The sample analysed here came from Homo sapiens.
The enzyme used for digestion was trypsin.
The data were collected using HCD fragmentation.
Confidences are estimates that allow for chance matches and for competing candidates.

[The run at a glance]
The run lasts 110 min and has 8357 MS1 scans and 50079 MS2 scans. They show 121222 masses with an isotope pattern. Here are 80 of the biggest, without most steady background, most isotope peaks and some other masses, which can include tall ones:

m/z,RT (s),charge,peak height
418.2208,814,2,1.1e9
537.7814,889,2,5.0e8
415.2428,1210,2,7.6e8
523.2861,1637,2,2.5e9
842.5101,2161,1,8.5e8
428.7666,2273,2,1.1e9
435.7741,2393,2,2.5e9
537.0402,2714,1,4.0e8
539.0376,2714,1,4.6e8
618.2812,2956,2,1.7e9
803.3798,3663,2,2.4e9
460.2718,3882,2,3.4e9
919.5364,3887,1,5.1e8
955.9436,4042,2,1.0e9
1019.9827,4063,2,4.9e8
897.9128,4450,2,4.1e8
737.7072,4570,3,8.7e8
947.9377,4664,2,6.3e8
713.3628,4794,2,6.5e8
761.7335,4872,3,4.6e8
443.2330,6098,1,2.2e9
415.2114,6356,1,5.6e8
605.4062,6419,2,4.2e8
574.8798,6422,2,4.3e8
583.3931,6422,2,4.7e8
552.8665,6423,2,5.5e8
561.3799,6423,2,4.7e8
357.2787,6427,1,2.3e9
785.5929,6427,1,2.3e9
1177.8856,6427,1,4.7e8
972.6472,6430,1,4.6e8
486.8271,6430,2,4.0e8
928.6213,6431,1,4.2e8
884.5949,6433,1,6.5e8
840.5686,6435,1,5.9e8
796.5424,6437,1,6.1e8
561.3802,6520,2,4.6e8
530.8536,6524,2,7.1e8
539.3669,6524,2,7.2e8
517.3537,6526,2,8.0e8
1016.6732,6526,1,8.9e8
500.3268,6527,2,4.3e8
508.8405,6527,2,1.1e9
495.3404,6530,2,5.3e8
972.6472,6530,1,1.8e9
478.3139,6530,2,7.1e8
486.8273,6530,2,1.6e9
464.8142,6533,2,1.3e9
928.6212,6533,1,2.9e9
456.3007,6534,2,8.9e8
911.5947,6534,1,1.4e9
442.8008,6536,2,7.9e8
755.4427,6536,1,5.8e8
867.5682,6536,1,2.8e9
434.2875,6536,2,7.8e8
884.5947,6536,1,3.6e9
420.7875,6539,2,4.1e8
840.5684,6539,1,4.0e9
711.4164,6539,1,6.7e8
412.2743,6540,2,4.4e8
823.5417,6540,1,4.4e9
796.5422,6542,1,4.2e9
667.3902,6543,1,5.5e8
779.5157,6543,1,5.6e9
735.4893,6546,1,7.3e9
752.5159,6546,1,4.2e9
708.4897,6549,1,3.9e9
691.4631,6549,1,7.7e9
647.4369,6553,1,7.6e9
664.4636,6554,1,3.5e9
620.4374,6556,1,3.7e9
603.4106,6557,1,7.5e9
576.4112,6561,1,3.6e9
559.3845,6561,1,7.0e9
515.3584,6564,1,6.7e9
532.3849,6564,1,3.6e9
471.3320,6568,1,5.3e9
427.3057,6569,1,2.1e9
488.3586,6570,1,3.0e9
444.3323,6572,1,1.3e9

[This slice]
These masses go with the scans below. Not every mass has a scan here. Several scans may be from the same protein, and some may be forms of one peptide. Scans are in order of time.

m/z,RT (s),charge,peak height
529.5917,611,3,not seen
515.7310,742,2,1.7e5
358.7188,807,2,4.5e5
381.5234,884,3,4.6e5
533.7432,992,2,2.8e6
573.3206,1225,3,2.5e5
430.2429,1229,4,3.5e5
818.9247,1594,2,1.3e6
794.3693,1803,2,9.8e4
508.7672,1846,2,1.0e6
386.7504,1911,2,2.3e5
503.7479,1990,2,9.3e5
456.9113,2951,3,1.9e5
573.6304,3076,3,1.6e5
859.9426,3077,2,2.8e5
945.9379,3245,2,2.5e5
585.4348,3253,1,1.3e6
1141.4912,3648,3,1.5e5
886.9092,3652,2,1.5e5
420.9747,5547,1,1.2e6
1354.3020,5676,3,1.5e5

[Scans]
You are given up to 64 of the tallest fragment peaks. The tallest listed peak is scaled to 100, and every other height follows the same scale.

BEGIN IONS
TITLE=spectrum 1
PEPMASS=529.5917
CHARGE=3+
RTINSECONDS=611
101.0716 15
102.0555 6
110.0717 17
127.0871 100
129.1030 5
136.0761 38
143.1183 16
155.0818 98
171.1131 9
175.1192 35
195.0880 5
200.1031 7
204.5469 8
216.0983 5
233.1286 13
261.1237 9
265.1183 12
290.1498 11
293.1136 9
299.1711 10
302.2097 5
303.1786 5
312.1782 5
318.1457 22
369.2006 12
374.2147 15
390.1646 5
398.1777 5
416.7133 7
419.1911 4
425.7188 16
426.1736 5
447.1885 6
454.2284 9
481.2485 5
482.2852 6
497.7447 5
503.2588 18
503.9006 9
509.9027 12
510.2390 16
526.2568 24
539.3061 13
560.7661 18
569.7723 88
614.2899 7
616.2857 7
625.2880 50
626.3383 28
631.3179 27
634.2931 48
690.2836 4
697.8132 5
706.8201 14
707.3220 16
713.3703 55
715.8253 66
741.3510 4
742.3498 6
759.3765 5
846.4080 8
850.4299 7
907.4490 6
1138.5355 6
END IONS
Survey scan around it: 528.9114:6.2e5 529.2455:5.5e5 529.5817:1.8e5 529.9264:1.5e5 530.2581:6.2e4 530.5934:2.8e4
Peak assignments:
mz,ion
175.12,y(1) +R
303.18,y(2) +Q
374.21,y(3) +A
503.26,y(4) +E
631.32,y(5) +Q
759.38,y(6) +Q
846.41,y(7) +S
171.11,b(2) +AV
299.17,b(3) +Q
741.35,b(8)
614.29,y(5)-NH3
742.35,y(6)-NH3
143.12,a(2)
101.07,imm Q
102.06,imm E
Peptide: AVQAQGGESQQEAQR (almost certain, 99%)

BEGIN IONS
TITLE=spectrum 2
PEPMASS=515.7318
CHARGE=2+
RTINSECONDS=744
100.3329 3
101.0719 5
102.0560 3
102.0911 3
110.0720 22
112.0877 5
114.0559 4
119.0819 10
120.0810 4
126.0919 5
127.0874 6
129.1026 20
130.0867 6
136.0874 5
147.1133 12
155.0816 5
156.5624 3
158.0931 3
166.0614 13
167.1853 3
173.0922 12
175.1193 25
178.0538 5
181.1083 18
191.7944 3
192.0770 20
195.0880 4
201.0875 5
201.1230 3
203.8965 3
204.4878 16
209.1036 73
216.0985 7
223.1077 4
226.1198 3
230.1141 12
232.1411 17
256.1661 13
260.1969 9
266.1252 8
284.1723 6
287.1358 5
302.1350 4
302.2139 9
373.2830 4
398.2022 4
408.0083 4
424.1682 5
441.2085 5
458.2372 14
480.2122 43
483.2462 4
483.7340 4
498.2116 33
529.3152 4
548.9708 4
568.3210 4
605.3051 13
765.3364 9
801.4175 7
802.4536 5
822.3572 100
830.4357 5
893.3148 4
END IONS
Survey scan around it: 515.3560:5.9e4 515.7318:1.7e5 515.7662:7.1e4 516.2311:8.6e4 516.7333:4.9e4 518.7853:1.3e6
Peak assignments:
mz,ion
175.12,y(1) +R
232.14,y(2) +G
458.24,y(4) +PE
605.31,y(5) +F
765.34,y(6) +C[Carbamidomethyl]
822.36,y(7) +G
480.21,y(8)²⁺ +H
209.10,b(2) +AH
266.13,b(3) +G
158.09,y(1)-NH3
441.21,y(4)-NH3
181.11,a(2)
195.09,internal HG
102.06,imm E
110.07,imm H
112.09,imm R-NH3
120.08,imm F
Peptide: AHGC[Carbamidomethyl]FPEGR (almost certain, 99%)

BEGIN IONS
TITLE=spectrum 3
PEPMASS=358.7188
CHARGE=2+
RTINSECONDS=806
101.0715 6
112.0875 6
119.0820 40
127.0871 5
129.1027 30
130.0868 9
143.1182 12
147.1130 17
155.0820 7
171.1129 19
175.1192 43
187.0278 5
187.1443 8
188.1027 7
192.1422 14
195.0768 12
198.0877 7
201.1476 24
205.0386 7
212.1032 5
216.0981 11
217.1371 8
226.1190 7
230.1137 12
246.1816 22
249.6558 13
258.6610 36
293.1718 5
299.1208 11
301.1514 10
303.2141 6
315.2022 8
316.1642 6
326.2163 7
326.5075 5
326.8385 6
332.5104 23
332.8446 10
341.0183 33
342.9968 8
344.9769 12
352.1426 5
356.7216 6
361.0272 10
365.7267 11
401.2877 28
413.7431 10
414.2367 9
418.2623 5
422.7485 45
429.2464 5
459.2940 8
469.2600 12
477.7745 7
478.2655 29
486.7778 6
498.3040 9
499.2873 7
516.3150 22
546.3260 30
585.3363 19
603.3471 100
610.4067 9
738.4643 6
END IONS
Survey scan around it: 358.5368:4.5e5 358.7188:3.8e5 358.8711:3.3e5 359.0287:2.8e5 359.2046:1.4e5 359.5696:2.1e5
Peak assignments:
mz,ion
147.11,y(1) +K
246.18,y(2) +V
459.29,y(5) +GGV
546.33,y(6) +S
603.35,y(7) +G
171.11,b(2) +LG
129.10,y(1)-H2O
130.09,y(1)-NH3
585.34,y(7)-H2O
293.17,y(7)-H2O²⁺
143.12,a(2)
301.15,internal SGGV
Peptide: LGSGGVVK (almost certain, 99%)

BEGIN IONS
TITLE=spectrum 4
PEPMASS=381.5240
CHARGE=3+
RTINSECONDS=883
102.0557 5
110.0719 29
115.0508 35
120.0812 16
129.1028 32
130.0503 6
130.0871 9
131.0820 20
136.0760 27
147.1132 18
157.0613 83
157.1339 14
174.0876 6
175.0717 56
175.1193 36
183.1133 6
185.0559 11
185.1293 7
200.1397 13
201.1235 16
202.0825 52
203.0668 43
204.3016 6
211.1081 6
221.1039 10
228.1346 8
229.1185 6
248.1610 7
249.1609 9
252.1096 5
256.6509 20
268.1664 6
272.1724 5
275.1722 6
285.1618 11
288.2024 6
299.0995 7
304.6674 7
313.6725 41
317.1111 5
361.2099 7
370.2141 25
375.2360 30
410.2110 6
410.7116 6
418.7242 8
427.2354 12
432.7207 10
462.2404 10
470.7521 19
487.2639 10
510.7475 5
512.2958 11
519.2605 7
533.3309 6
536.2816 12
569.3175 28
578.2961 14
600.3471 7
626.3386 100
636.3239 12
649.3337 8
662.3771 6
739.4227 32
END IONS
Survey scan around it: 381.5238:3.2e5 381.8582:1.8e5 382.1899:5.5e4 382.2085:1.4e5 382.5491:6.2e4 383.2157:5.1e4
Peak assignments:
mz,ion
175.12,y(1) +R
288.20,y(2) +I
375.24,y(3) +S
512.30,y(4) +H
256.65,y(4)²⁺
569.32,y(5) +G
285.16,y(5)²⁺
626.34,y(6) +G
313.67,y(6)²⁺
739.42,y(7) +L
370.21,y(7)²⁺
427.24,y(8)²⁺ +N
470.75,y(9)²⁺ +S
203.07,b(2) +SD
304.67,y(6)-H2O²⁺
361.21,y(7)-H2O²⁺
418.72,y(8)-NH3²⁺
462.24,y(9)-NH3²⁺
519.26,y(10)-H2O²⁺
185.06,b(2)-H2O
175.07,a(2)
115.05,internal GG
174.09,internal SN-CO
183.11,internal SI-H2O
200.14,internal NL-CO
201.12,internal SI
202.08,internal SN
228.13,internal NL
252.11,internal GGH
299.10,internal DSN-H2O
317.11,internal DSN
110.07,imm H
Peptide: SDSNLGGHSIR (almost certain, 99%)

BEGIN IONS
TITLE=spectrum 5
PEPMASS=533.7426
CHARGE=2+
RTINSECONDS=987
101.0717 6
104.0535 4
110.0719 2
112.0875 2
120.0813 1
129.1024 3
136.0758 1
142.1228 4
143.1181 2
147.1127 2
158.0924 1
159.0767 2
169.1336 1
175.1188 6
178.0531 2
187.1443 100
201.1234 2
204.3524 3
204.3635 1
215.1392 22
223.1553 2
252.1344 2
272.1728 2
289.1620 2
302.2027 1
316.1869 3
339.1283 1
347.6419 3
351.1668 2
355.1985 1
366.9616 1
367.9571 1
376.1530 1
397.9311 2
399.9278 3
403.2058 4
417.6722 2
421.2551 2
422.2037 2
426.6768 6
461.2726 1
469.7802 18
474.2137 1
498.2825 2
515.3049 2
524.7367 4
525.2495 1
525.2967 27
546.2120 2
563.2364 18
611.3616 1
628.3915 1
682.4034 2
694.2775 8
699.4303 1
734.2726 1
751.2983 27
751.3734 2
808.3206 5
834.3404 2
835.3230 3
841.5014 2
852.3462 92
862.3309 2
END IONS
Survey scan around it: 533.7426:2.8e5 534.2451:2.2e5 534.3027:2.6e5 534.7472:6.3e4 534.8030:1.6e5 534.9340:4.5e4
Peak assignments:
mz,ion
175.12,y(1) +R
289.16,y(2) +N
403.21,y(3) +N
563.24,y(4) +C[Carbamidomethyl]
694.28,y(5) +M
347.64,y(5)²⁺
751.30,y(6) +G
376.15,y(6)²⁺
852.35,y(7) +T
426.68,y(7)²⁺
215.14,b(2) +TI
316.19,b(3) +T
158.09,y(1)-NH3
546.21,y(4)-NH3
339.13,y(5)-NH3²⁺
734.27,y(6)-NH3
834.34,y(7)-H2O
835.32,y(7)-NH3
417.67,y(7)-H2O²⁺
474.21,y(8)-H2O²⁺
355.20,b(4)-H2O
187.14,a(2)
524.74,precursor-H2O²⁺
159.08,internal TG
104.05,imm M
112.09,imm R-NH3
Peptide: TITGMC[Carbamidomethyl]NNR (almost certain, 99%)

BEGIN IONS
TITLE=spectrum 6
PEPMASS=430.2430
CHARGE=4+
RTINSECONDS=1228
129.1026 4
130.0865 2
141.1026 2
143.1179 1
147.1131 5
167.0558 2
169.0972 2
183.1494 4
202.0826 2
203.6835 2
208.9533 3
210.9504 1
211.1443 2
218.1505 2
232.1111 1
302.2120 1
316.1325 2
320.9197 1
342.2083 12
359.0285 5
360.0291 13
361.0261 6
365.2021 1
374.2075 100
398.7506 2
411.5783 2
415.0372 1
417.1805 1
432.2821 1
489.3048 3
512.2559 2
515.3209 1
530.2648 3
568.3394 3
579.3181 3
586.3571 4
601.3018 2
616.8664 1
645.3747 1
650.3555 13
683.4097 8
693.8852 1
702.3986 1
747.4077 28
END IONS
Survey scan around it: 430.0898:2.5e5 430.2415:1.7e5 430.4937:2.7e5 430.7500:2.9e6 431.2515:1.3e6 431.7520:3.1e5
Peak assignments:
mz,ion
147.11,y(1) +K
489.30,y(8)²⁺
568.34,y(10)²⁺ +GT
616.87,y(11)²⁺ +P
411.58,y(11)³⁺
645.37,y(12)²⁺ +G
702.40,y(13)²⁺ +N
202.08,b(2) +SN
129.10,y(1)-H2O
130.09,y(1)-NH3
693.89,y(13)-NH3²⁺
Peptide: SNINGPGTPRPLNRPK (highly likely, 90%)

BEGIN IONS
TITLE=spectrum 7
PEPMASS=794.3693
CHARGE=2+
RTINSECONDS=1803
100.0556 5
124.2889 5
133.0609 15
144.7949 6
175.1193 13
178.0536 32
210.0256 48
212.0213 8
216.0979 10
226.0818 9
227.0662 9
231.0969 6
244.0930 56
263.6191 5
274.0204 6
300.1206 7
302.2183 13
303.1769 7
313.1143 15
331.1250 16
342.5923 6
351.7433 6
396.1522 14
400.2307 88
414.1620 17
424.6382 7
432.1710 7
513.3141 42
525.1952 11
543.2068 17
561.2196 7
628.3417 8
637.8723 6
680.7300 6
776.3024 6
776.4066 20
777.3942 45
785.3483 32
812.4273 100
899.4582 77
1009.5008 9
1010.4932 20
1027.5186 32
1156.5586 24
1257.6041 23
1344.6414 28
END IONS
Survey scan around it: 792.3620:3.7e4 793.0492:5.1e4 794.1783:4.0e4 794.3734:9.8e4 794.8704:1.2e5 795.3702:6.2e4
Peak assignments:
mz,ion
175.12,y(1) +R
303.18,y(2) +Q
400.23,y(3) +P
513.31,y(4) +L
628.34,y(5) +D
812.43,y(7) +PS
899.46,y(8) +S
1027.52,y(9) +Q
1156.56,y(10) +E
1257.60,y(11) +T
1344.64,y(12) +S
244.09,b(2) +DQ
331.13,b(3) +S
432.17,b(4) +T
561.22,b(5) +E
776.30,b(7) +QS
1009.50,y(9)-H2O
1010.49,y(9)-NH3
226.08,b(2)-H2O
227.07,b(2)-NH3
313.11,b(3)-H2O
414.16,b(4)-H2O
543.21,b(5)-H2O
216.10,a(2)
231.10,internal TE
300.12,internal PSD
Peptide: DQSTEQSPSDLPQR (almost certain, 99%)

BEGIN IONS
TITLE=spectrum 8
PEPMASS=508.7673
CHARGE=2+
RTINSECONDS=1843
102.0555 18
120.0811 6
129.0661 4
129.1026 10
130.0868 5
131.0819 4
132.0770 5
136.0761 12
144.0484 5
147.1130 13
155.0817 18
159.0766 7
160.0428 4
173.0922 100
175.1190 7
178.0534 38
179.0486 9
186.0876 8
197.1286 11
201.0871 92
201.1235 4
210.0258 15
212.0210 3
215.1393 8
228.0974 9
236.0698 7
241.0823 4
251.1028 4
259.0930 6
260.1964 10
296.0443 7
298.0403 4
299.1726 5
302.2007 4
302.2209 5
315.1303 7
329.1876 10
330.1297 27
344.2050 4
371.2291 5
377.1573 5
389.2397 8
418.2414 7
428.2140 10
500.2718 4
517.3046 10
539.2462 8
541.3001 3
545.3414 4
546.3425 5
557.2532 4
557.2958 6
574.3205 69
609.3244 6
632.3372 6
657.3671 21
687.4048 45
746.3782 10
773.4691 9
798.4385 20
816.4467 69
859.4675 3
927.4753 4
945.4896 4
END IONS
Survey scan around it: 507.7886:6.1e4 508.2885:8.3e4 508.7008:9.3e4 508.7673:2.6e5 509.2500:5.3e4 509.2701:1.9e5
Peak assignments:
mz,ion
147.11,y(1) +K
260.20,y(2) +L
389.24,y(3) +E
574.32,y(5) +GQ
687.40,y(6) +L
344.21,y(6)²⁺
816.45,y(7) +E
945.49,y(8) +E
201.09,b(2) +AE
330.13,b(3) +E
129.10,y(1)-H2O
130.09,y(1)-NH3
371.23,y(3)-H2O
500.27,y(4)-NH3
557.30,y(5)-NH3
798.44,y(7)-H2O
927.48,y(8)-H2O
173.09,a(2)
186.09,internal GQ
241.08,internal EE-H2O
259.09,internal EE
299.17,internal LGQ
315.13,internal GQE
428.21,internal ELGQ
102.06,imm E
Peptide: AEELGQELK (almost certain, 99%)

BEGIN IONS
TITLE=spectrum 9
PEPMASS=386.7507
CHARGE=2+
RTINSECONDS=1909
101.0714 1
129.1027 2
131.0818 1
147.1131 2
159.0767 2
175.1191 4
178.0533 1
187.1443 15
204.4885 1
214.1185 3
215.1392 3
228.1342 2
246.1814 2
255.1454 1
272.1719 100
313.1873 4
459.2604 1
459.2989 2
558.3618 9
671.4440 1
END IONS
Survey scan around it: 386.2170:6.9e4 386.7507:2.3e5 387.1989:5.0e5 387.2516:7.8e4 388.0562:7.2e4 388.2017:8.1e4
Peak assignments:
mz,ion
147.11,y(1) +K
246.18,y(2) +V
558.36,y(5) +VNV
671.44,y(6) +L
215.14,b(2) +TL
129.10,y(1)-H2O
187.14,a(2)
313.19,internal VNV
Peptide: TLVNVVK (almost certain, 99%)

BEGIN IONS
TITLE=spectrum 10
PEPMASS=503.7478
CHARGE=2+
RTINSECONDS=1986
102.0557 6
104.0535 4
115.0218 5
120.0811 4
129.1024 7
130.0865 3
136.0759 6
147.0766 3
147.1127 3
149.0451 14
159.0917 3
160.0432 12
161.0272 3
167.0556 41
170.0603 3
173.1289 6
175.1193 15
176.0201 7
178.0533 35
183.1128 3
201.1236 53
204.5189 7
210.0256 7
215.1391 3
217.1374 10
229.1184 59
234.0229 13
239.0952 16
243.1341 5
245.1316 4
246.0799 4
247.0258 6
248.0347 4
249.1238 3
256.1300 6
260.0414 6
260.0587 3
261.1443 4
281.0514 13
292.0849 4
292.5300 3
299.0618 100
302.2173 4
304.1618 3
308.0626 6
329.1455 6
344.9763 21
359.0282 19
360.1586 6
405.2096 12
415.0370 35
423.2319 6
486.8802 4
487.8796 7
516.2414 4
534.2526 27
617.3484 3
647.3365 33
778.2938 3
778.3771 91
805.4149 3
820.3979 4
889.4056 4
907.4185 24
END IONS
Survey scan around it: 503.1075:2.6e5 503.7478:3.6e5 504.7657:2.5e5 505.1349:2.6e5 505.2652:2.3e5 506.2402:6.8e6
Peak assignments:
mz,ion
175.12,y(1) +R
304.16,y(2) +E
405.21,y(3) +T
534.25,y(4) +E
647.34,y(5) +L
778.38,y(6) +M
907.42,y(7) +E
229.12,b(2) +VE
360.16,b(3) +M
516.24,y(4)-H2O
889.41,y(7)-H2O
201.12,a(2)
102.06,imm E
104.05,imm M
Peptide: VEMLETER (almost certain, 99%)

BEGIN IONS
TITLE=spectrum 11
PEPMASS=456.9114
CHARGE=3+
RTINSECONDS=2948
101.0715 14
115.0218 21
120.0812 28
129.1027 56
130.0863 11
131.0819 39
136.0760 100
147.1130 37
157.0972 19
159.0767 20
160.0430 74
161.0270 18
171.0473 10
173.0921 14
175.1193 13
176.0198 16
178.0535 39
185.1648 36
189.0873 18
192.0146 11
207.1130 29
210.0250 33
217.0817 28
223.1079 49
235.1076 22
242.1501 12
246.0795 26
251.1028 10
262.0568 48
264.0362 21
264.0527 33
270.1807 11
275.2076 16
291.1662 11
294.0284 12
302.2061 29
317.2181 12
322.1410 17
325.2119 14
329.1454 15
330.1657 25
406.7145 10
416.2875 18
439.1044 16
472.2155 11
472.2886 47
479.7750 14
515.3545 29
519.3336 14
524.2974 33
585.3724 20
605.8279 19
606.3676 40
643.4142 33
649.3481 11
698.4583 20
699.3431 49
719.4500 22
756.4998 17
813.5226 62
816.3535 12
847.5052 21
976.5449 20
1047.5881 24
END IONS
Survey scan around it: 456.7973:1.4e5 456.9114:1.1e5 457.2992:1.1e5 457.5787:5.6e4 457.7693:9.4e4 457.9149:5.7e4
Peak assignments:
mz,ion
147.11,y(1) +K
275.21,y(2) +K
519.33,y(4) +ML
606.37,y(5) +S
719.45,y(6) +L
847.51,y(7) +Q
976.54,y(8) +E
1047.59,y(9) +A
524.30,y(9)²⁺
605.83,y(10)²⁺ +Y
649.35,y(11)²⁺ +S
159.08,b(2) +AS
322.14,b(3) +Y
129.10,y(1)-H2O
130.09,y(1)-NH3
479.78,y(8)-H2O²⁺
131.08,a(2)
329.15,internal AEQ
101.07,imm Q
136.08,imm Y
Peptide: ASYAEQLSMLKK (almost certain, 99%)
Likely interfering peptide: VGLQVVAVK [z=2] - b(2) 157.10, b(3) 270.18, y(3) 317.22, y(4) 416.29, y(5) 515.35, y(6) 643.41, y(7) 756.50, y(8) 813.52

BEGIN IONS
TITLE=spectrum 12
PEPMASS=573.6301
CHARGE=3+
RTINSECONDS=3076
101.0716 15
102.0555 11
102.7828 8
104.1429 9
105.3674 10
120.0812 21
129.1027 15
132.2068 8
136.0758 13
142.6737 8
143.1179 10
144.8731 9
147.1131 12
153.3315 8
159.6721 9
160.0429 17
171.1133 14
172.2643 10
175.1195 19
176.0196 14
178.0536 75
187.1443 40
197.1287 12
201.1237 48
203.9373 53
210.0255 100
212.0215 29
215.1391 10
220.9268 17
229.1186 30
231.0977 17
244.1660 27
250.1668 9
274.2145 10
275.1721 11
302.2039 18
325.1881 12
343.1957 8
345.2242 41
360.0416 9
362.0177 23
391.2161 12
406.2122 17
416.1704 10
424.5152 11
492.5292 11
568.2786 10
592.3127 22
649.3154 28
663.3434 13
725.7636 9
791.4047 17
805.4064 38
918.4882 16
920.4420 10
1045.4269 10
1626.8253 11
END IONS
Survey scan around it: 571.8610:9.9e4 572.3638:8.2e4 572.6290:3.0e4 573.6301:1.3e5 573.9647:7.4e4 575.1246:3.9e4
Peak assignments:
mz,ion
147.11,y(1) +K
275.17,y(2) +Q
406.21,y(3) +M
592.31,y(5) +SV
663.34,y(6) +A
791.40,y(7) +Q
920.44,y(8) +E
215.14,b(2) +TI
343.20,b(3) +Q
129.10,y(1)-H2O
197.13,b(2)-H2O
325.19,b(3)-H2O
568.28,b(5)-NH3
187.14,a(2)
101.07,imm Q
102.06,imm E
Peptide: TIQQNITEQASVMQK (almost certain, 99%)

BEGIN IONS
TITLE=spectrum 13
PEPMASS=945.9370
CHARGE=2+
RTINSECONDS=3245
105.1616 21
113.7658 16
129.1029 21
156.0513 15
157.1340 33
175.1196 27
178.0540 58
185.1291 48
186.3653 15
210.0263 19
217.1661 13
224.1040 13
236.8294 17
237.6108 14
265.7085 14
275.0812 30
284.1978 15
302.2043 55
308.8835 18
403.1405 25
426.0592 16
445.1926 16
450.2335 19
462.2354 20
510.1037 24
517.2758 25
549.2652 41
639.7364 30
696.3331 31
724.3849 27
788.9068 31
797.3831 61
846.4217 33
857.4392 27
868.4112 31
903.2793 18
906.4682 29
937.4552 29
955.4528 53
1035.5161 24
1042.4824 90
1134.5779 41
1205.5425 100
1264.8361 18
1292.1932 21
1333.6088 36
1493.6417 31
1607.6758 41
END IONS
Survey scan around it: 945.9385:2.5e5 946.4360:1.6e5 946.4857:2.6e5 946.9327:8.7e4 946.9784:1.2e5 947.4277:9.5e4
Peak assignments:
mz,ion
175.12,y(1) +R
462.24,y(4) +TGE
549.27,y(5) +S
696.33,y(6) +F
797.38,y(7) +T
868.41,y(8) +A
955.45,y(9) +S
1042.48,y(10) +S
1205.54,y(11) +Y
1333.61,y(12) +Q
1493.64,y(13) +C[Carbamidomethyl]
1607.68,y(14) +N
185.13,b(2) +AL
284.20,b(3) +V
157.13,a(2)
275.08,internal NC[Carbamidomethyl]
403.14,internal NC[Carbamidomethyl]Q
Peptide: ALVNC[Carbamidomethyl]QYSSATFSTGER (almost certain, 99%)

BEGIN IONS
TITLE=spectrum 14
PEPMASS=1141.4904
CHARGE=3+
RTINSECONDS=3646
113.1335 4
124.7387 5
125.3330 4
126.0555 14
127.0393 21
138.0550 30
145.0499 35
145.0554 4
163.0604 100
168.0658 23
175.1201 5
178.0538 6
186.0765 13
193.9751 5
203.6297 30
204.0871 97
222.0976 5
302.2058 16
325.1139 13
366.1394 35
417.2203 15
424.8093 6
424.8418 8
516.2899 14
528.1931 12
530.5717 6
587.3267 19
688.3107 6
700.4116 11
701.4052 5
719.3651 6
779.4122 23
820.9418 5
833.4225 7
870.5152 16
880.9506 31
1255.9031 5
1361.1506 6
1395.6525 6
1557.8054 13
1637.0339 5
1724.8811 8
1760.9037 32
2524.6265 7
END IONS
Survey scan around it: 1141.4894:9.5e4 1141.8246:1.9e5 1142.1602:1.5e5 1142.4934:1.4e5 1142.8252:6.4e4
Peak assignments:
mz,ion
175.12,y(1) +R
417.22,y(3) +NQ
516.29,y(4) +V
587.33,y(5) +A
700.41,y(6) +L
870.52,y(8) +GL
688.31,b(6)
138.06,HexNAc fragment oxonium
168.07,HexNAc-2H2O oxonium
186.08,HexNAc-H2O oxonium
204.09,HexNAc oxonium
366.14,HexHexNAc oxonium
528.19,Hex2HexNAc oxonium
779.41,Y0²⁺
880.95,Y1²⁺
1557.81,Y0
1760.90,Y1
Peptide: N[Glycan:HexNAc2Hex9]MSNQLGLLAVNQR (highly likely, 90%)

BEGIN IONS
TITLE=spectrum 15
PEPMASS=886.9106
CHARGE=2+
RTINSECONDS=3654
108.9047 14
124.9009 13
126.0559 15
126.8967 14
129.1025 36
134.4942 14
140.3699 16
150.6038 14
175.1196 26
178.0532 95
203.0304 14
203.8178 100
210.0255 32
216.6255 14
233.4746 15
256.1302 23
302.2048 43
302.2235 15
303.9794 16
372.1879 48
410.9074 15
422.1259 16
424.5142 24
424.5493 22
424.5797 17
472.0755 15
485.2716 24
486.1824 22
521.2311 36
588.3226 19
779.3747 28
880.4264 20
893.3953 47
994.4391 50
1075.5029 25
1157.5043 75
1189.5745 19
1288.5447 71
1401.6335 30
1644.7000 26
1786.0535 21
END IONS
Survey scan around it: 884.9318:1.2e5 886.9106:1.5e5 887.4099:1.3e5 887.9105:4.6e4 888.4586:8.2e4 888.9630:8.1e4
Peak assignments:
mz,ion
175.12,y(1) +R
521.23,y(3) +C[Carbamidomethyl]W
893.40,y(7)
994.44,y(8) +T
1157.50,y(9) +Y
1288.54,y(10) +M
1401.63,y(11) +I
1644.70,y(14) +GAD
372.19,b(4)
485.27,b(5) +I
779.37,b(7) +MY
880.43,b(8) +T
Peptide: KGADIMYTGTVDC[Carbamidomethyl]WR (almost certain, 99%)

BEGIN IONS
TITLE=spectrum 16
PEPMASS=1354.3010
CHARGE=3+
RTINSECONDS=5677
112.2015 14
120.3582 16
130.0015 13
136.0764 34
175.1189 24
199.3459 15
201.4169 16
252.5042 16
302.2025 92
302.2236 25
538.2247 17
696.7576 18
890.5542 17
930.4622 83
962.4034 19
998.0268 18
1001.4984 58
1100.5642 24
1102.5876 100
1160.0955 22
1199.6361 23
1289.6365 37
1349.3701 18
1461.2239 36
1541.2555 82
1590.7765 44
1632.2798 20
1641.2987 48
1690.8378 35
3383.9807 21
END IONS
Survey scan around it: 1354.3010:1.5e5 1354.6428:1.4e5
Peak assignments:
mz,ion
175.12,y(1) +R
930.46,y(8)
1001.50,y(9) +A
1100.56,y(10) +V
1199.64,y(11) +V
1102.59,y(21)²⁺
1160.10,y(22)²⁺ +D
1461.22,y(27)²⁺
1541.26,y(28)²⁺ +C[Carbamidomethyl]
1590.78,y(29)²⁺ +V
1641.30,y(30)²⁺ +T
1690.84,y(31)²⁺ +V
1632.28,y(30)-H2O²⁺
962.40,b(9)-H2O
136.08,imm Y
Peptide: DAYGNC[Carbamidomethyl]VTVC[Carbamidomethyl]NMEN[Deamidated]LDPLGIHTGESIVVAPSQTLNDR (about even, 45%); alternatively DAYGNC[Carbamidomethyl]VTVC[Carbamidomethyl]N[Deamidated]MENLDPLGIHTGESIVVAPSQTLNDR (about even, 40%)
Localization is not certain.

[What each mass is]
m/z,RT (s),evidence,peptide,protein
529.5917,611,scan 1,AVQAQGGESQQEAQR,NUMA1
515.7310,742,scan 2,AHGC[Carbamidomethyl]FPEGR,IRF2BP2
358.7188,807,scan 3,LGSGGVVK,VCPIP1
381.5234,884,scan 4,SDSNLGGHSIR,ZNF638
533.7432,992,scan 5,TITGMC[Carbamidomethyl]NNR,MPO
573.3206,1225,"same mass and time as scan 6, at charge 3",SNINGPGTPRPLNRPK,PPP4R2
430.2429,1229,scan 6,SNINGPGTPRPLNRPK,PPP4R2
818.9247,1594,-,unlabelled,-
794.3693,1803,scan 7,DQSTEQSPSDLPQR,VCPIP1
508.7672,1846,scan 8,AEELGQELK,NUMA1
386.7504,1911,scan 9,TLVNVVK,GTF2E1
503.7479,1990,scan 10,VEMLETER,NUMA1
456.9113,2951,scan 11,ASYAEQLSMLKK,NUMA1
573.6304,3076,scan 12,TIQQNITEQASVMQK,VCPIP1
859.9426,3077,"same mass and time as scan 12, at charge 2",TIQQNITEQASVMQK,VCPIP1
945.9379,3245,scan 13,ALVNC[Carbamidomethyl]QYSSATFSTGER,EXOSC4
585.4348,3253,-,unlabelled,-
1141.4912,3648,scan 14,N[Glycan:HexNAc2Hex9]MSNQLGLLAVNQR,MPO
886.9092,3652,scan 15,KGADIMYTGTVDC[Carbamidomethyl]WR,SLC25A6 (or a close relative)
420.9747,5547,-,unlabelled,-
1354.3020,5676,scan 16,DAYGNC[Carbamidomethyl]VTVC[Carbamidomethyl]NMEN[Deamidated]LDPLGIHTGESIVVAPSQTLNDR (site uncertain),CAD

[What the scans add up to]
- Scans 1, 8, 10 and 11: 4 peptides of Nuclear mitotic apparatus protein 1 (NUMA1, Q14980). These scans cover residues 436-443, 1322-1330, 1431-1442 and 1574-1588 of its 2115 residues.
- Scans 3, 7 and 12: 3 peptides of Deubiquitinating protein VCPIP1 (VCPIP1, Q96JH7). These scans cover residues 715-729, 1006-1013 and 1126-1139 of its 1222 residues.
- Scans 5 and 14: 2 peptides of Myeloperoxidase (MPO, P05164). These scans cover residues 175-183 and 355-368 of its 745 residues.